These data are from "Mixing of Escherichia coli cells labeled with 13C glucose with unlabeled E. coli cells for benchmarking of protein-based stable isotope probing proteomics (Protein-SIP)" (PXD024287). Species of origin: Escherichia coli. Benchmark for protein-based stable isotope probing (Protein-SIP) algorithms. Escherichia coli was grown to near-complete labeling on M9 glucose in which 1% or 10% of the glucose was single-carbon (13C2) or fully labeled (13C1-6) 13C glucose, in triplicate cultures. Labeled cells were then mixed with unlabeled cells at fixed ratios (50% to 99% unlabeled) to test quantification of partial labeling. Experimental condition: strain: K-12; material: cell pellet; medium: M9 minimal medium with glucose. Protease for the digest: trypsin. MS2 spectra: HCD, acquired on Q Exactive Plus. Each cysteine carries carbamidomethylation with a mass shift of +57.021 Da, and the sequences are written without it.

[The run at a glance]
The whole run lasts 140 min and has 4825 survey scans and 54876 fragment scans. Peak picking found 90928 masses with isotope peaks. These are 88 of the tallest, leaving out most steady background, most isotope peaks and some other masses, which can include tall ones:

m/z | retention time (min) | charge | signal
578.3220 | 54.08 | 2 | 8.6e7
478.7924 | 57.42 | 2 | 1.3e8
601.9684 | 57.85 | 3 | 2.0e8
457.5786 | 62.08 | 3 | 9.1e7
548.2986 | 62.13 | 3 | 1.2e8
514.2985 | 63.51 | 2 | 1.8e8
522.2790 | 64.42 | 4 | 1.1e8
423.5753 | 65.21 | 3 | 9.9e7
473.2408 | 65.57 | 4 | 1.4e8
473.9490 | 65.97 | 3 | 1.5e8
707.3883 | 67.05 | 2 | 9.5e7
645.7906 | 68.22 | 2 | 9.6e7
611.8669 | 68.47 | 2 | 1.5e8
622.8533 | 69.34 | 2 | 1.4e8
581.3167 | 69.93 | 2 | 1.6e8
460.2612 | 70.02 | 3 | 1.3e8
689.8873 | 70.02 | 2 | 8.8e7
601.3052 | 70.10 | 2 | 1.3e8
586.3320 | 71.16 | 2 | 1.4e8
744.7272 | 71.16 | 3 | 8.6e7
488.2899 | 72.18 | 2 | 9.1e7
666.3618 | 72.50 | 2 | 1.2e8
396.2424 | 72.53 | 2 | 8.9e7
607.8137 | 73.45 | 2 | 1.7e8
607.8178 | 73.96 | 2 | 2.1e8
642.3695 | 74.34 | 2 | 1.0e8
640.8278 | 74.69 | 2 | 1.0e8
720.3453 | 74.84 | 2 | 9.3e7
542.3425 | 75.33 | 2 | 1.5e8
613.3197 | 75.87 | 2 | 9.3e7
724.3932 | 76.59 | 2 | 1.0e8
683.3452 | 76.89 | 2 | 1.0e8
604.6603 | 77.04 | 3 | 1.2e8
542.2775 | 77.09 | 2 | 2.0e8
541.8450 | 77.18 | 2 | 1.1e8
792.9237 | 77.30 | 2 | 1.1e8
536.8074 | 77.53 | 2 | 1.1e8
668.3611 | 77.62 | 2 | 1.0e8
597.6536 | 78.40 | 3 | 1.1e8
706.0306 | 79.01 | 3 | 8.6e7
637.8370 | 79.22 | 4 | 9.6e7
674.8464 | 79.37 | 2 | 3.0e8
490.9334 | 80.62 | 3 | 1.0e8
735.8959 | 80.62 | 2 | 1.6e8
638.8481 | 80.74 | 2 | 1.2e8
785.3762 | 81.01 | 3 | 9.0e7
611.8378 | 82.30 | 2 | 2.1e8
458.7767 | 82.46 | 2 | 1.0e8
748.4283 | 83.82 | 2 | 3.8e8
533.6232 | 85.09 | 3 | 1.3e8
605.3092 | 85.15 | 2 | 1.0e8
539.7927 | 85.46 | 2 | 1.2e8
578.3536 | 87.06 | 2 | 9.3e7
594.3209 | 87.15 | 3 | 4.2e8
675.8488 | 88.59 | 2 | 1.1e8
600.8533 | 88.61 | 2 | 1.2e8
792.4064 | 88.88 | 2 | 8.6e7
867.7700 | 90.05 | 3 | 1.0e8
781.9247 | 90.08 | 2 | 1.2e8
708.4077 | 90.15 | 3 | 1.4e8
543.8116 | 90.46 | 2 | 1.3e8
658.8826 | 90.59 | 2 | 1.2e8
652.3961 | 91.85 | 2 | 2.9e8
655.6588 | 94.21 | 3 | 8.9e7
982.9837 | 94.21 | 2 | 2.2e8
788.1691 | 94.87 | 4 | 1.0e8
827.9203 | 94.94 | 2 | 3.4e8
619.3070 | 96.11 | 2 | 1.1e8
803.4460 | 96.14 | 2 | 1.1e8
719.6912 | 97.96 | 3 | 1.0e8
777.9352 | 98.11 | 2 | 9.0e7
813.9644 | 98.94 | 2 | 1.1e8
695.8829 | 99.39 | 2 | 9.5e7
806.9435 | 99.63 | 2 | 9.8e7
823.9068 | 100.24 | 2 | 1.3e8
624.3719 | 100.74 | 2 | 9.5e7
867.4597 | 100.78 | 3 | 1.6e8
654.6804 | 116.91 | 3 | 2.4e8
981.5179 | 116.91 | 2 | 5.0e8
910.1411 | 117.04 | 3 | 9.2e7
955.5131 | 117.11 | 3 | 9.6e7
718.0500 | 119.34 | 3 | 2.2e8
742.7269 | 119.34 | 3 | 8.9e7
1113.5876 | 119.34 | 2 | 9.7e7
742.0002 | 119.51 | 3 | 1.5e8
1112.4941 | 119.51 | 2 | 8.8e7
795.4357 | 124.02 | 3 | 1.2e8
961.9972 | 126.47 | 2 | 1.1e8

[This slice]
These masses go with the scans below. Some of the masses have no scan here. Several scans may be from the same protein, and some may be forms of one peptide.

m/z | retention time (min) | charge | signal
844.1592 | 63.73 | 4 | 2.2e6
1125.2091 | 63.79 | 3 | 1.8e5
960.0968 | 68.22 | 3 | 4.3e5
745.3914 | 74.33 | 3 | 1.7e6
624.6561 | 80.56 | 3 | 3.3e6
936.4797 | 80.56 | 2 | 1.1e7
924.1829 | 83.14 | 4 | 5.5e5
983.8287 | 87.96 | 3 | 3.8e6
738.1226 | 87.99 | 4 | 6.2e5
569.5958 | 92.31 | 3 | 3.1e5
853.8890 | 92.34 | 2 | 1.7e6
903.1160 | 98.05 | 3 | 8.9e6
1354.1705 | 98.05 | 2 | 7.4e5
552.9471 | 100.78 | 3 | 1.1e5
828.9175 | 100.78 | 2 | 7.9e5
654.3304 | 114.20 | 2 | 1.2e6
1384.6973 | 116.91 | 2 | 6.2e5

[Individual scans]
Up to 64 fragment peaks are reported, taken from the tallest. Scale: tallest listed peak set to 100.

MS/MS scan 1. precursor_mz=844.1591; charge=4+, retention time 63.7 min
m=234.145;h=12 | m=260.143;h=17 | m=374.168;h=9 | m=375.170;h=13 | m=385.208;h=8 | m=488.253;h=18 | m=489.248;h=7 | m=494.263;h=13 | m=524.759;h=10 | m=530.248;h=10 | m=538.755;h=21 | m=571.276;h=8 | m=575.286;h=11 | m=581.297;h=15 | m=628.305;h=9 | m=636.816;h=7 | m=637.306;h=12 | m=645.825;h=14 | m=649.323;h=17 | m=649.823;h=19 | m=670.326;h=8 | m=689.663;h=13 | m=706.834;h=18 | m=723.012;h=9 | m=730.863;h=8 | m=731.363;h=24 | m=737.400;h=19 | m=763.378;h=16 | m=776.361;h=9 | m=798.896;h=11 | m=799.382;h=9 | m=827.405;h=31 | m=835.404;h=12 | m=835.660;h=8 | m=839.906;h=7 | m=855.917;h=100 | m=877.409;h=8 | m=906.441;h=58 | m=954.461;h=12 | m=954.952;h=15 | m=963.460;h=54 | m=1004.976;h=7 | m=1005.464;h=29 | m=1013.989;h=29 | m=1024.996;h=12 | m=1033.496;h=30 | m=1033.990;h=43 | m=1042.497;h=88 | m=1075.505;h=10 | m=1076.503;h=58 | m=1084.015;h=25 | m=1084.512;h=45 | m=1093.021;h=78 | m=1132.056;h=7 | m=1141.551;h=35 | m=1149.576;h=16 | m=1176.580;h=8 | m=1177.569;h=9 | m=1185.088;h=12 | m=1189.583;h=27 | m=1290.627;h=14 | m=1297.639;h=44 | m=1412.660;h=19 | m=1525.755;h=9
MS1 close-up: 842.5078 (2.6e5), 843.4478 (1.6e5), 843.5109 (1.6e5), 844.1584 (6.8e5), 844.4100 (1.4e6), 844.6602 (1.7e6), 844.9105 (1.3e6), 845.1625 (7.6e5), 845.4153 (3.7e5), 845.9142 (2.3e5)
Assigned peaks: y2 +SK 234.145, y4 +PY 494.263, y5 +S 581.297, y6 +R 737.400, y10 1141.551, y10^2+ 571.276, y12 +GV 1297.639, y12^2+ 649.323, y13 +D 1412.660, y13^2+ 706.834, y14 +I 1525.755, y14^2+ 763.378, y15^2+ +A 798.896, y16^2+ +G 827.405, y17^2+ +G 855.917, y18^2+ +T 906.441, y19^2+ +N 963.460, y20^2+ +T 1013.989, y21^2+ +G 1042.497, y22^2+ +T 1093.021, y23^2+ +L 1149.576, y24^2+ +A 1185.088, b2 +MK 260.143, b3 +D 375.170, b4 +L 488.253, b5 +S 575.286, b7 +SN 776.361, b8 +T 877.409, b9 +Q 1005.464, b10 +A 1076.503, b10^2+ 538.755, b11 +L 1189.583, b12 +T 1290.627, b12^2+ 645.825, y7-NH3 835.404, y19-H2O^2+ 954.461, y19-NH3^2+ 954.952, y20-H2O^2+ 1004.976, y21-H2O^2+ 1033.496, y21-NH3^2+ 1033.990, y22-H2O^2+ 1084.015, y22-NH3^2+ 1084.512, y24-NH3^2+ 1176.580, b10-NH3^2+ 530.248, b12-H2O^2+ 636.816, b12-NH3^2+ 637.306, precursor-NH3^4+ 839.906, internal TGTN 374.168, internal IDGV 385.208, y12^2+ 13C 649.823
Peptide matches: {"MKDLSSNTQALTGTNTGGAIDGVSTTDRSPYSK": "near certain, 99%"}
Protein: Ferrienterobactin receptor (fepA, P05825)

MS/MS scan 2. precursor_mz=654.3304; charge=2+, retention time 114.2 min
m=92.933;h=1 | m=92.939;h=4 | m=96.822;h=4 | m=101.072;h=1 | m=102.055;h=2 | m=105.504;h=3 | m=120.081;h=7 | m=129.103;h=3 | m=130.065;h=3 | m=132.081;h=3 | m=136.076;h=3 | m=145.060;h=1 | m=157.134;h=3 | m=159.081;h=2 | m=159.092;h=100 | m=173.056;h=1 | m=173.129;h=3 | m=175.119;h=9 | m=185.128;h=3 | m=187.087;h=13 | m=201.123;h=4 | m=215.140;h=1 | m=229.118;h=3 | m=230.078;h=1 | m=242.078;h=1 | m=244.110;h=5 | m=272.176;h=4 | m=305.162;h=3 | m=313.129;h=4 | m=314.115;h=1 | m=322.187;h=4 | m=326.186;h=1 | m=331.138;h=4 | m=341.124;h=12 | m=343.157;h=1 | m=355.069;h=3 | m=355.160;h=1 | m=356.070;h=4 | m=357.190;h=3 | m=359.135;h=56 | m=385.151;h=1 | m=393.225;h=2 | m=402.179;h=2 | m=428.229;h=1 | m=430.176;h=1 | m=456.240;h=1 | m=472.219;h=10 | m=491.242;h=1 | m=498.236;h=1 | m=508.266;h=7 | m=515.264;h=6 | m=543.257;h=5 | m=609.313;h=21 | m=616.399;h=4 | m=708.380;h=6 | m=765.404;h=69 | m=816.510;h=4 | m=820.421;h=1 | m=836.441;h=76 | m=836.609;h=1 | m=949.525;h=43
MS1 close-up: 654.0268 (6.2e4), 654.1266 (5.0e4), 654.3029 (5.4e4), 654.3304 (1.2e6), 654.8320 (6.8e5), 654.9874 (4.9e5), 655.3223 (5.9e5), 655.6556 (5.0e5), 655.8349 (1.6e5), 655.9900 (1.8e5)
Assigned peaks: y1 +R 175.119, y2 +F 322.187, y3 +W 508.266, y4 +T 609.313, y5 +V 708.380, y6 +G 765.404, y7 +A 836.441, y8 +L 949.525, b2 +DG 173.056, b3 +W 359.135, b4 +L 472.219, b5 +A 543.257, y2-NH3 305.162, y3-NH3 491.242, b3-H2O 341.124, a2 145.060, a3 331.138, a5 515.264, internal LA-CO 157.134, internal VT-CO 173.129, internal LA 185.128, internal VT 201.123, internal GW 244.110, internal GWL 357.190, internal GWLA 428.229, imm(F) 120.081, imm(W) 159.092
Peptide matches: {"DGWLAGVTWFR": "near certain, 99%"}
Protein: Ferrienterobactin receptor (fepA, P05825)

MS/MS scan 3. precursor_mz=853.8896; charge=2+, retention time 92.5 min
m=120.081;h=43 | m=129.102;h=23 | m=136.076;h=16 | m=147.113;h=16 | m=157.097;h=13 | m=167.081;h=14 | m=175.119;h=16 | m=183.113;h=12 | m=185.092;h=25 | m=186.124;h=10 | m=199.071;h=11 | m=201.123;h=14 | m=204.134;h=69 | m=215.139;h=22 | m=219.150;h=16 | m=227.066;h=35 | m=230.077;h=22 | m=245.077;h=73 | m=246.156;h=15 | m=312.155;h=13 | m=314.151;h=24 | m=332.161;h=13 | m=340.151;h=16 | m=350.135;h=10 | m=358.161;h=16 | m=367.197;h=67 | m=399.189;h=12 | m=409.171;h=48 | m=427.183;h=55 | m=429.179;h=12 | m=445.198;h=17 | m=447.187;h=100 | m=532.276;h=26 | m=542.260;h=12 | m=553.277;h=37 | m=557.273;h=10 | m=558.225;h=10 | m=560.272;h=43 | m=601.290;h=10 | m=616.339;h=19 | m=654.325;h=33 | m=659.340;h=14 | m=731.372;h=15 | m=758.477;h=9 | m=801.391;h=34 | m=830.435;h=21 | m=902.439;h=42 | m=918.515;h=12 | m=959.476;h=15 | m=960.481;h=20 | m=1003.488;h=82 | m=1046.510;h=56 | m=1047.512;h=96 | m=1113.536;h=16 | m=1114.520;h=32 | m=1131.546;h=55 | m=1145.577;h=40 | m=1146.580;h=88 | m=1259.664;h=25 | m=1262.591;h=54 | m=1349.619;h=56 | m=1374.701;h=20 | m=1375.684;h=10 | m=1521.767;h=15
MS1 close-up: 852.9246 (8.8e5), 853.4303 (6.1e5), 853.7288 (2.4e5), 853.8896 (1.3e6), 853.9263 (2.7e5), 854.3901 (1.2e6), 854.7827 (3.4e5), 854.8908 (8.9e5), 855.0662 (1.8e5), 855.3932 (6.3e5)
Assigned peaks: y1 +K 147.113, y2 +G 204.134, y3 +Y 367.197, y4 +W 553.277, y5 +T 654.325, y6 +F 801.391, y7 +T 902.439, y8 +T 1003.488, y9 +Q 1131.546, y10 +M 1262.591, y11 +S 1349.619, b2 +ED 245.077, b3 +L 358.161, b4 +S 445.198, y1-H2O 129.102, y2-H2O 186.124, y9-H2O 1113.536, y9-NH3 1114.520, y9-H2O^2+ 557.273, b2-H2O 227.066, b3-H2O 340.151, b4-H2O 427.183, b5-H2O 558.225, internal LS-H2O 183.113, internal LS 201.123, internal LSM-H2O 314.151, internal LSM 332.161, imm(F) 120.081, imm(Y) 136.076
Peptide matches: {"EDLSMQTTFTWYGK": "near certain, 99%"}
Protein: Ferrienterobactin receptor (fepA, P05825)

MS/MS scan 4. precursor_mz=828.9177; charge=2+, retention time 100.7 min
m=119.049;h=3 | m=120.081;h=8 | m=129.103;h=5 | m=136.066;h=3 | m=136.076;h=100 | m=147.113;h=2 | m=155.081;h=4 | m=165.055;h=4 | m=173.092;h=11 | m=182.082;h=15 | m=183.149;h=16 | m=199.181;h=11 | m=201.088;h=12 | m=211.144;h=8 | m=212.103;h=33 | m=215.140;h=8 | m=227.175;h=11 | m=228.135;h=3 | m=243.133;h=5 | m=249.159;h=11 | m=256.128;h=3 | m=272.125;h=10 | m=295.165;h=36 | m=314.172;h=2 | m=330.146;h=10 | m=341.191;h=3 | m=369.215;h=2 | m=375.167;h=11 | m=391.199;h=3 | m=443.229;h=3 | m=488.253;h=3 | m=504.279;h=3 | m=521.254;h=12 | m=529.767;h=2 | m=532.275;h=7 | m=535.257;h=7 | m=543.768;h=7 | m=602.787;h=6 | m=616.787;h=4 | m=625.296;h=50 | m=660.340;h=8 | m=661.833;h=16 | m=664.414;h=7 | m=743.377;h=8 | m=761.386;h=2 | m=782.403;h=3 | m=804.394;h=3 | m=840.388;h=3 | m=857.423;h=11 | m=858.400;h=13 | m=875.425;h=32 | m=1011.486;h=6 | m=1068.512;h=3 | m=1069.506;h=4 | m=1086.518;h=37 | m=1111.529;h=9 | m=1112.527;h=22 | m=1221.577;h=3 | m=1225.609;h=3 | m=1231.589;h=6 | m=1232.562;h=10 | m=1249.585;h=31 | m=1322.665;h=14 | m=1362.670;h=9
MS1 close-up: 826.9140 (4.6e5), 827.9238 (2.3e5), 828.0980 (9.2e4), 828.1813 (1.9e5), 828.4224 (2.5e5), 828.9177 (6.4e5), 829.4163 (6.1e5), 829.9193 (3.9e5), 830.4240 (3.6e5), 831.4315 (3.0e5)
Assigned peaks: y1 +Y 182.082, y2 +L 295.165, y6 782.403, b3 +APS 256.128, b4 +L 369.215, b5 +Y 532.275, b6 +Q 660.340, b7 +T 761.386, b8 +N 875.425, b10 +PN 1086.518, b11 +Y 1249.585, b12 +I 1362.670, b7-H2O 743.377, b8-H2O 857.423, b8-NH3 858.400, b10-H2O 1068.512, b10-NH3 1069.506, b11-H2O 1231.589, b11-NH3 1232.562, a3 228.135, a5 504.279, internal IL-CO 199.181, internal NP 212.103, internal IL 227.175, internal PNY 375.167, internal NYI 391.199, internal PNYI 488.253, imm(Y) 136.076
Peptide matches: {"APSLYQTNPNYILY": "near certain, 98%"}
Protein: Ferrienterobactin receptor (fepA, P05825)

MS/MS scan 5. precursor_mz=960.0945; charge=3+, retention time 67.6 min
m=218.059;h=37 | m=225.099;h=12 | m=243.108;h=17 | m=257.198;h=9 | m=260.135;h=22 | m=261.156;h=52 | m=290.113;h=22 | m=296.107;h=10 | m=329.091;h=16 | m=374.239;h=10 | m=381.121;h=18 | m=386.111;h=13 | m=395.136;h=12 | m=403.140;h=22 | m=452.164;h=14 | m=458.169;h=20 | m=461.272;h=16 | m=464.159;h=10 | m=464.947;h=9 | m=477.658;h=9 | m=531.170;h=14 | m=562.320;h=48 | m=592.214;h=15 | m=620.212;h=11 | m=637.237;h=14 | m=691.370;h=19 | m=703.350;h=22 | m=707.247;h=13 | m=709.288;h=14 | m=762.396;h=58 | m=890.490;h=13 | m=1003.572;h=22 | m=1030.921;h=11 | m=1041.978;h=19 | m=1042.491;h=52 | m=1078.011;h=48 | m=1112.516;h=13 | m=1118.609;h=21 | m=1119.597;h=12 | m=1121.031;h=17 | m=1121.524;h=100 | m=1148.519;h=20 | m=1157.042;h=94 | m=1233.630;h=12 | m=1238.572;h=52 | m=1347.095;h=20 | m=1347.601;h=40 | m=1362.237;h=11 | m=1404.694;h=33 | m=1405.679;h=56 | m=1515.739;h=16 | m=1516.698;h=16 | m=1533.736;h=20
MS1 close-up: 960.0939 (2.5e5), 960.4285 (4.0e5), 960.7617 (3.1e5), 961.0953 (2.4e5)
Assigned peaks: y2 +NK 261.156, y3 +I 374.239, y4 +S 461.272, y5 +T 562.320, y6 +E 691.370, y7 +A 762.396, y8 +K 890.490, y9 +L 1003.572, y10 +D 1118.609, y11 +D 1233.630, y13 +GN(deam) 1405.679, y13^2+ 703.350, y14 +Q 1533.736, y19^2+ 1042.491, y20^2+ +A 1078.011, y21^2+ +S 1121.524, y22^2+ +A 1157.042, y23^2+ +Y 1238.572, y25^2+ +GC 1347.095, b3 +GQG 243.108, b4 +C 403.140, b6 +YA 637.237, y14-H2O 1515.739, y14-NH3 1516.698, y21-H2O^2+ 1112.516, y22-NH3^2+ 1148.519, b3-H2O 225.099, b4-NH3 386.111, b6-NH3 620.212, b7-NH3 707.247, internal GC 218.059, internal GCY 381.121, internal CYA 395.136, internal GCYA 452.164, y25^2+ 13C 1347.601
Peptide matches: {"GQGCYASAGGCYLQGN(deam)DDLKAETSINK": "very likely, 95%"}
Protein: Ferrienterobactin receptor (fepA, P05825)

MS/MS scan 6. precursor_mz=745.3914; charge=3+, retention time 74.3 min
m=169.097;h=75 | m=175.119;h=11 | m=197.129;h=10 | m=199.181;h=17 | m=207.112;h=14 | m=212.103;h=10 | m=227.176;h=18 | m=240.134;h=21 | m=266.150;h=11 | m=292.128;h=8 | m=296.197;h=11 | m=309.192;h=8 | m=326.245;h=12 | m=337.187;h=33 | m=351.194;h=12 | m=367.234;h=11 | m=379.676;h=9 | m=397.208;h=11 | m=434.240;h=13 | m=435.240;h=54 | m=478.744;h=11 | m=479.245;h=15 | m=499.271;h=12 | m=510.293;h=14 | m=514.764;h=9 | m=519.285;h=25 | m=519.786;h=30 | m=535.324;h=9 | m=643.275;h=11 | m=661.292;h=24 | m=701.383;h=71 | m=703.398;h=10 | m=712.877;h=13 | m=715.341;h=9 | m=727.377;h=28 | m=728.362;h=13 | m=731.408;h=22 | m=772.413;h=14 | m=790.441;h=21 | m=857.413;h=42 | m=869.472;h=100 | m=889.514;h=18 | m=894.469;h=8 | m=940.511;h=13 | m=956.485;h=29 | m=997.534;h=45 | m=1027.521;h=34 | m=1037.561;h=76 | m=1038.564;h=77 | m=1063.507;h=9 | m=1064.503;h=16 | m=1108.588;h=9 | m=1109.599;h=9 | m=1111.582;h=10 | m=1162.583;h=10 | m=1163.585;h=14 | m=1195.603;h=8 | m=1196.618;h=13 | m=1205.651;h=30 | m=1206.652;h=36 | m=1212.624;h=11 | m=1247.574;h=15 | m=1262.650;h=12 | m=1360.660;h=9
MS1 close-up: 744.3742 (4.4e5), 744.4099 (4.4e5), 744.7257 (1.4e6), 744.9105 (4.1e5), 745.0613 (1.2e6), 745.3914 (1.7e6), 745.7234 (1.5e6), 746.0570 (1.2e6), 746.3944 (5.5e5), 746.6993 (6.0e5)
Assigned peaks: y3 +YSK 397.208, y4 +L 510.293, y8 997.534, y8^2+ 499.271, y9 +N 1111.582, y10 +T 1212.624, b4 434.240, b5^2+ +P 266.150, b7 +SL 731.408, b8 +Y 894.469, y10-NH3 1195.603, a2 207.112
Peptide matches: {"AYKAPSLYQTNPNYILYSK": "very likely, 90%"}
Protein: Ferrienterobactin receptor (fepA, P05825)
Further peaks fit a co-eluting peptide: FGQGEAAPVVAPAPAPAPEVQTK, charge 3, m/z 744.73; its peaks: b7 661.292, y6 701.383, b9 857.413, y8 869.472, y9 940.511, b10 956.485, b11 1027.521, y10 1037.561, y12 1205.651

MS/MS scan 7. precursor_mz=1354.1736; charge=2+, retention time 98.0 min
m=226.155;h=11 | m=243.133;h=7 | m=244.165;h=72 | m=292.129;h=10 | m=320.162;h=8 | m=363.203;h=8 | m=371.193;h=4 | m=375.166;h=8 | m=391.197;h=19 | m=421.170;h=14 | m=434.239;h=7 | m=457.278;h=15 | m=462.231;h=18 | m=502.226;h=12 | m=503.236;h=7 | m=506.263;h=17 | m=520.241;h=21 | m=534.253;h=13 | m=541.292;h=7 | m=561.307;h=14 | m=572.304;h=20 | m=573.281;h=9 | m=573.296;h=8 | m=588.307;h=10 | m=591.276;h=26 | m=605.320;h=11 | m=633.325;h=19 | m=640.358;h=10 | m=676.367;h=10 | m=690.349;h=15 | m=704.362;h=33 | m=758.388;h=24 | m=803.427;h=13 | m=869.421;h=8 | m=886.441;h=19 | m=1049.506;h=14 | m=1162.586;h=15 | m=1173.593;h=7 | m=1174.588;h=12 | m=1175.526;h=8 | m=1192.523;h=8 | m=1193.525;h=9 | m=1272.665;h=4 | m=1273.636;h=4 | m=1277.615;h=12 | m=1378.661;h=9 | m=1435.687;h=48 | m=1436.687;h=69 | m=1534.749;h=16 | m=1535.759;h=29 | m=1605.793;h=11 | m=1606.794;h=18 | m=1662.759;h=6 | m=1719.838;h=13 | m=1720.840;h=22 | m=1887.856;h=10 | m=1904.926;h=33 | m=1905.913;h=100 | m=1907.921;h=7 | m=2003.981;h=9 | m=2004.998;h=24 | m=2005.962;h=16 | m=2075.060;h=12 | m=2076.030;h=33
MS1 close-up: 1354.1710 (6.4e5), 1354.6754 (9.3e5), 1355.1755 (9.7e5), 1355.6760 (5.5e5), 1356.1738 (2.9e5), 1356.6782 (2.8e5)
Assigned peaks: y2 +PK 244.165, y4 +NV 457.278, y5 +D 572.304, y6 +W 758.388, y7 +Q 886.441, y8 +Y 1049.506, y9 +L 1162.586, y10 +D 1277.615, y11 +T 1378.661, y12 +G 1435.687, y13 +V 1534.749, y14 +A 1605.793, y15 +N 1719.838, y17 +GQ 1904.926, y18 +V 2003.981, b2 +IE 243.133, b4 +AG 371.193, b5 +Y 534.253, b6 +V 633.325, b7 +A 704.362, b8 +V 803.427, b12 1173.593, b13 +V 1272.665, y2-H2O 226.155, y7-NH3 869.421, a5 506.263, a7 676.367, internal YQ 292.129, internal GYV 320.162, internal AGYV 391.197, internal EAGY 421.170, internal DLYQ 520.241, y12 13C 1436.687, y13 13C 1535.759, y14 13C 1606.794, y15 13C 1720.840
Peptide matches: {"IEAGYVAVGQNAVGTDLYQWDNVPK": "near certain, 99%"}
Protein: Ferrienterobactin receptor (fepA, P05825)

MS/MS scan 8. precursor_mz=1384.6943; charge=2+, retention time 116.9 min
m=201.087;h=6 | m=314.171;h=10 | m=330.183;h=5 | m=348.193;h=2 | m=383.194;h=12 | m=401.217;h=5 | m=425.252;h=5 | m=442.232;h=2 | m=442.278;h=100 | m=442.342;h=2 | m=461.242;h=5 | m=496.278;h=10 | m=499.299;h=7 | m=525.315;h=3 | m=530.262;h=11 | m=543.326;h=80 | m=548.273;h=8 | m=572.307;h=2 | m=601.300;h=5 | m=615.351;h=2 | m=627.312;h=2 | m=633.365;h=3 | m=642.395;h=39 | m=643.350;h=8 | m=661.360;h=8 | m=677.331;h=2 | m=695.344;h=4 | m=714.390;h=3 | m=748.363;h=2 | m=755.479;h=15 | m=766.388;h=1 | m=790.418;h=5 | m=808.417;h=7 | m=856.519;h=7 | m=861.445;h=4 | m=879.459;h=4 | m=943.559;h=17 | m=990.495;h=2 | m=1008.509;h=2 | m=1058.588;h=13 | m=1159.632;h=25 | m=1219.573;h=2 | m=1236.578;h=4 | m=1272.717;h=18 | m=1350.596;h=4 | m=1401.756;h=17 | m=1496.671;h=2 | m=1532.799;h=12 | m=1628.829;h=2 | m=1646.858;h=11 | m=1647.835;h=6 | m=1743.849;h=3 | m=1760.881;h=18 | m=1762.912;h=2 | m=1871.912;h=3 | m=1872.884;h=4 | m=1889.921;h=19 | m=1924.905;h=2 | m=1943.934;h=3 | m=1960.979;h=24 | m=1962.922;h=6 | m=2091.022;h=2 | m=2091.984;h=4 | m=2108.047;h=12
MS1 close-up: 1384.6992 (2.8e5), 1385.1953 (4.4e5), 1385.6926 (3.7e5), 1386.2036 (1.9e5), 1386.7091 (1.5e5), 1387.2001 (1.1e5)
Assigned peaks: y4 442.278, y5 +T 543.326, y6 +V 642.395, y7 +I 755.479, y8 +T 856.519, y9 +S 943.559, y10 +D 1058.588, y11 +T 1159.632, y12 +L 1272.717, y13 +E 1401.756, y14 +M 1532.799, y15 +N 1646.858, y16 +N 1760.881, y17 +E 1889.921, y18 +A 1960.979, y19 +F 2108.047, b2 +AE 201.087, b3 +I 314.171, b4 +F 461.242, b5 +S 548.273, b6 +L 661.360, b7 +F 808.417, b8 +A 879.459, b9 +E 1008.509, b11 +NN 1236.578, b13 +ME 1496.671, y4-NH3 425.252, y5-H2O 525.315, y15-H2O 1628.829, y16-NH3 1743.849, y17-H2O 1871.912, y17-NH3 1872.884, y18-NH3 1943.934, y19-NH3 2091.022, b5-H2O 530.262, b6-H2O 643.350, b7-H2O 790.418, b8-H2O 861.445, b9-H2O 990.495, b11-NH3 1219.573, b12-NH3 1350.596, a6 633.365, internal IFS-H2O 330.183, internal IFS 348.193
Peptide matches: {"AEIFSLFAENNMELTDSTIVTPGLR": "near certain, 99%"}
Protein: Ferrienterobactin receptor (fepA, P05825)

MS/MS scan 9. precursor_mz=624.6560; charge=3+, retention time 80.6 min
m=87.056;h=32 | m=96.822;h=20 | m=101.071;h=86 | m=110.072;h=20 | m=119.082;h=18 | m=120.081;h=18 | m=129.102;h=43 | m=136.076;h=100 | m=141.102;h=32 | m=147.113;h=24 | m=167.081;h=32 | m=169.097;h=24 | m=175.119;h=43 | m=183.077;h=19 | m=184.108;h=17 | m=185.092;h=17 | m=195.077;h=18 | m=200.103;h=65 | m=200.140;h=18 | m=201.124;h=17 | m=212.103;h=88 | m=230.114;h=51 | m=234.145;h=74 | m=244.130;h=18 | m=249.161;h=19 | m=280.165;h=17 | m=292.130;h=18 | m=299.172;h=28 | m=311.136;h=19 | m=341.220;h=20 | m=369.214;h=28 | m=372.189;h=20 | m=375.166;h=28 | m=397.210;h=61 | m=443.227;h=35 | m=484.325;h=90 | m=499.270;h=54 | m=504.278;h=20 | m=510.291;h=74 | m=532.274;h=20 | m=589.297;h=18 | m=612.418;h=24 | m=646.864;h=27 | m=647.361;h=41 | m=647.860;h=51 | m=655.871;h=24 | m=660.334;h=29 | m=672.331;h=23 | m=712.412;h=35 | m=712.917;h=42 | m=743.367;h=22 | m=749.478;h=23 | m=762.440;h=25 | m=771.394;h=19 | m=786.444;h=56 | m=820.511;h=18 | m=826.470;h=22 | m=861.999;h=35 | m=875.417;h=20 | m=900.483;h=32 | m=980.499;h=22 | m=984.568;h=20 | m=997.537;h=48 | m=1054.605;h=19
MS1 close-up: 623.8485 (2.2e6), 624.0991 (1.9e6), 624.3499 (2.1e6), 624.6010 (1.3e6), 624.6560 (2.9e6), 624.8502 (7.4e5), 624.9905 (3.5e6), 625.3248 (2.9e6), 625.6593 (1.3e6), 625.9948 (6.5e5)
Relative to scan 4, this peptide measures about 215.13 Da heavier. Shared peaks include scan 4's b4, b5, b6 and b8. Shifted by that mass: scan 4's y1 to 397.210 (y3 here), y2 to 510.291 (y4 here), y6 to 997.537 (y8 here).
Assigned peaks: y1 +K 147.113, y2 +S 234.145, y3 +Y 397.210, y4 +L 510.291, y6 +YI 786.444, y7 +N 900.483, y8 +P 997.537, y8^2+ 499.270, b2 +AP 169.097, b4 +SL 369.214, b5 +Y 532.274, b6 +Q 660.334, b8 +TN 875.417, y1-H2O 129.102, y8-NH3 980.499, b7-H2O 743.367, a2 141.102, a4 341.220, internal PNY 375.166, internal PSLYQ 589.297, imm(N) 87.056, imm(Q) 101.071, imm(Y) 136.076
Peptide matches: {"APSLYQTNPNYILYSK": "near certain, 99%"}
Protein: Ferrienterobactin receptor (fepA, P05825)

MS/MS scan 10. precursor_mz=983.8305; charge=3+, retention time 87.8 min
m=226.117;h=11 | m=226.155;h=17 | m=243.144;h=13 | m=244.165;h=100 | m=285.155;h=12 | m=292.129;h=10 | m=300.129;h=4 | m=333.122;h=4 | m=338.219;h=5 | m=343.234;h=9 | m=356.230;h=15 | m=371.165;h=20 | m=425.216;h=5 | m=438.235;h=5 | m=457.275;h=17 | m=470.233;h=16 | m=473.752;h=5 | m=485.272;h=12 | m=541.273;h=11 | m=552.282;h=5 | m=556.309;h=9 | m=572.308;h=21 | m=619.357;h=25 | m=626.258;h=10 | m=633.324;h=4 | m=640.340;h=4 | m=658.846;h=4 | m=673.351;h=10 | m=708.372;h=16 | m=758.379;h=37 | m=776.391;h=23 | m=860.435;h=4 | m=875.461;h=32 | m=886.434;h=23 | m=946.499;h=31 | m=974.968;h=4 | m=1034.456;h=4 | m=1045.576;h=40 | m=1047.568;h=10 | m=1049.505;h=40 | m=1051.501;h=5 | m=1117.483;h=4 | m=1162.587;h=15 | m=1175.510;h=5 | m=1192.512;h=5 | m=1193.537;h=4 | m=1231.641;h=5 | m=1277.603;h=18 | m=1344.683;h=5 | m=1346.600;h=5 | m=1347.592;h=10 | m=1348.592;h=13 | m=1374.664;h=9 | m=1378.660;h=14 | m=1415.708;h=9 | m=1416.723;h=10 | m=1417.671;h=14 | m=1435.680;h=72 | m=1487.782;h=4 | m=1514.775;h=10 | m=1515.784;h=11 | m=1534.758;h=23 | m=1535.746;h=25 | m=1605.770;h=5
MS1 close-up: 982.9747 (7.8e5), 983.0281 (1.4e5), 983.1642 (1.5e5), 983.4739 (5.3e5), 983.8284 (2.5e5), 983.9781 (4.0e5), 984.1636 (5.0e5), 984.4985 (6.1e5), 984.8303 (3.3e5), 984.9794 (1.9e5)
Compared with scan 7, the neutral mass is about 242.14 Da heavier. Shared peaks include that scan's y7, y8, y9, y10, y11, y12, y13 and y14. Moved by the same mass: that scan's b2 to 485.272 (b4 here), b5 to 776.391 (b7 here), b6 to 875.461 (b8 here), b7 to 946.499 (b9 here), b8 to 1045.576 (b10 here).
Assigned peaks: y2 +PK 244.165, y3 +V 343.234, y4 +N 457.275, y5 +D 572.308, y6 +W 758.379, y7 +Q 886.434, y8 +Y 1049.505, y9 +L 1162.587, y10 +D 1277.603, y11 +T 1378.660, y12 +G 1435.680, y13 +V 1534.758, y14 +A 1605.770, y15^2+ +N 860.435, b2 +NK 243.144, b3 +I 356.230, b4 +E 485.272, b5 +A 556.309, b7 +GY 776.391, b8 +V 875.461, b8^2+ 438.235, b9 +A 946.499, b9^2+ 473.752, b10 +V 1045.576, b13 +GQN 1344.683, b14 +A 1415.708, b14^2+ 708.372, b15 +V 1514.775, y2-H2O 226.155, y12-H2O 1417.671, b2-NH3 226.117, b3-H2O 338.219, internal VGQ 285.155, internal YQ 292.129, internal GQN 300.129, internal GQNA 371.165, b14 13C 1416.723, b15 13C 1515.784
Peptide matches: {"NKIEAGYVAVGQNAVGTDLYQWDNVPK": "near certain, 99%"}
Protein: Ferrienterobactin receptor (fepA, P05825)

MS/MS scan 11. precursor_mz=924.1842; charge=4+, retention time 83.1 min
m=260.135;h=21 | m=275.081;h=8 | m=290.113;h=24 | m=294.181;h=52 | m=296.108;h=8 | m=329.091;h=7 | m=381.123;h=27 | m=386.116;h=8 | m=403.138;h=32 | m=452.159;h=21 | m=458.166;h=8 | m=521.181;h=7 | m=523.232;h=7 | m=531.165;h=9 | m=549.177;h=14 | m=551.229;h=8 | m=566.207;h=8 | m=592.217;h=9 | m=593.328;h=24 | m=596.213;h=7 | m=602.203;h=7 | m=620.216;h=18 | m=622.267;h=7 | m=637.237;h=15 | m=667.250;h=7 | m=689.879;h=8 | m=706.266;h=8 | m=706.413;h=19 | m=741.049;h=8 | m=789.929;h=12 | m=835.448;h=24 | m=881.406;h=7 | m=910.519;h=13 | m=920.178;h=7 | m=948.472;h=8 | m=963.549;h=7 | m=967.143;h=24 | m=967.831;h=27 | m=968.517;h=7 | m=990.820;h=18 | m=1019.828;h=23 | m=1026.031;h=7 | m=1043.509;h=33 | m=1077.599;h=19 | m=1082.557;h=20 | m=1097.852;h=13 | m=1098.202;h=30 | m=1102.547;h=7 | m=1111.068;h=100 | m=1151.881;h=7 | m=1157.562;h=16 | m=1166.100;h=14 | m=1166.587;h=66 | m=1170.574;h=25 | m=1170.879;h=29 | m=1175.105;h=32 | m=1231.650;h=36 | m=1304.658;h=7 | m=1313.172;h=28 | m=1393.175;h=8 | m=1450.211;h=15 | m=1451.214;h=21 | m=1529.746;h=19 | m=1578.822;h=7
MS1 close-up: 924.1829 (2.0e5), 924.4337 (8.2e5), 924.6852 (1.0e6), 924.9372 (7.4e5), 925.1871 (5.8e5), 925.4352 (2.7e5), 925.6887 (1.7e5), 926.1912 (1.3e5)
Relative to scan 5, the neutral mass is about 815.45 Da heavier. Shared peaks include that scan's b4 and b6. Shifted by that mass, divided by the ion's charge: scan 5's y13^2+ to 1111.068 (y20^2+ here), y19^2+ to 1450.211 (y26^2+ here).
Assigned peaks: y2 +FK 294.181, y5 +GLE 593.328, y6 +I 706.413, y7 +E 835.448, y8 +K 963.549, y9 +N 1077.599, y12^2+ +TSI 689.879, y14 +AE 1578.822, y14^2+ 789.929, y16^2+ +LK 910.519, y19^2+ +NDD 1082.557, y20^2+ +G 1111.068, y20^3+ 741.049, y21^2+ +Q 1175.105, y22^2+ +L 1231.650, y23^2+ +Y 1313.172, y24^2+ +C 1393.175, y26^2+ +GG 1450.211, y26^3+ 967.143, y27^3+ +A 990.820, y28^3+ +S 1019.828, y29^3+ +A 1043.509, y30^3+ +Y 1097.852, b4 403.138, b5 +Y 566.207, b6 +A 637.237, y20-NH3^2+ 1102.547, y21-H2O^2+ 1166.100, y21-NH3^2+ 1166.587, y23-NH3^2+ 1304.658, b4-NH3 386.116, b5-NH3 549.177, b6-NH3 620.216, b7-H2O 706.266, internal GGC 275.081, internal GCY 381.123, internal GCYA 452.159
Peptide matches: {"GQGCYASAGGCYLQGNDDLKAETSINKEIGLEFK": "near certain, 99%"}
Protein: Ferrienterobactin receptor (fepA, P05825)

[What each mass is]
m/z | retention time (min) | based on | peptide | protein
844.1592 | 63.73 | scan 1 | MKDLSSNTQALTGTNTGGAIDGVSTTDRSPYSK | fepA
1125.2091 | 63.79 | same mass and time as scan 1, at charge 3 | MKDLSSNTQALTGTNTGGAIDGVSTTDRSPYSK | fepA
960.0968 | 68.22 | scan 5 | GQGCYASAGGCYLQGN(deam)DDLKAETSINK | fepA
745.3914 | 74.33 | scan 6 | AYKAPSLYQTNPNYILYSK | fepA
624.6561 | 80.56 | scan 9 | APSLYQTNPNYILYSK | fepA
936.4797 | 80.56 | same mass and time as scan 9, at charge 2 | APSLYQTNPNYILYSK | fepA
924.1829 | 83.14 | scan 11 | GQGCYASAGGCYLQGNDDLKAETSINKEIGLEFK | fepA
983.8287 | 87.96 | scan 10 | NKIEAGYVAVGQNAVGTDLYQWDNVPK | fepA
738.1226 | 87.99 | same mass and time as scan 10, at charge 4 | NKIEAGYVAVGQNAVGTDLYQWDNVPK | fepA
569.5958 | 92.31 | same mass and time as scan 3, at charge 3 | EDLSMQTTFTWYGK | fepA
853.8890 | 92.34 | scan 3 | EDLSMQTTFTWYGK | fepA
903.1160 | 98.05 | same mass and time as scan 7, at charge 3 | IEAGYVAVGQNAVGTDLYQWDNVPK | fepA
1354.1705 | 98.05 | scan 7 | IEAGYVAVGQNAVGTDLYQWDNVPK | fepA
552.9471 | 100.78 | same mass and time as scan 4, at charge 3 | APSLYQTNPNYILY | fepA
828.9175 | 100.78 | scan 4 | APSLYQTNPNYILY | fepA
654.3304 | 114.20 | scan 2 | DGWLAGVTWFR | fepA
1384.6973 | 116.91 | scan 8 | AEIFSLFAENNMELTDSTIVTPGLR | fepA

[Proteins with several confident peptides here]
- Scans 1, 2, 3, 4, 5, 6, 7, 8, 9, 10 and 11: 11 peptides of Ferrienterobactin receptor (fepA, P05825). These scans cover residues 396-453, 487-539, 541-551, 556-582 and 639-652 of its 746 residues.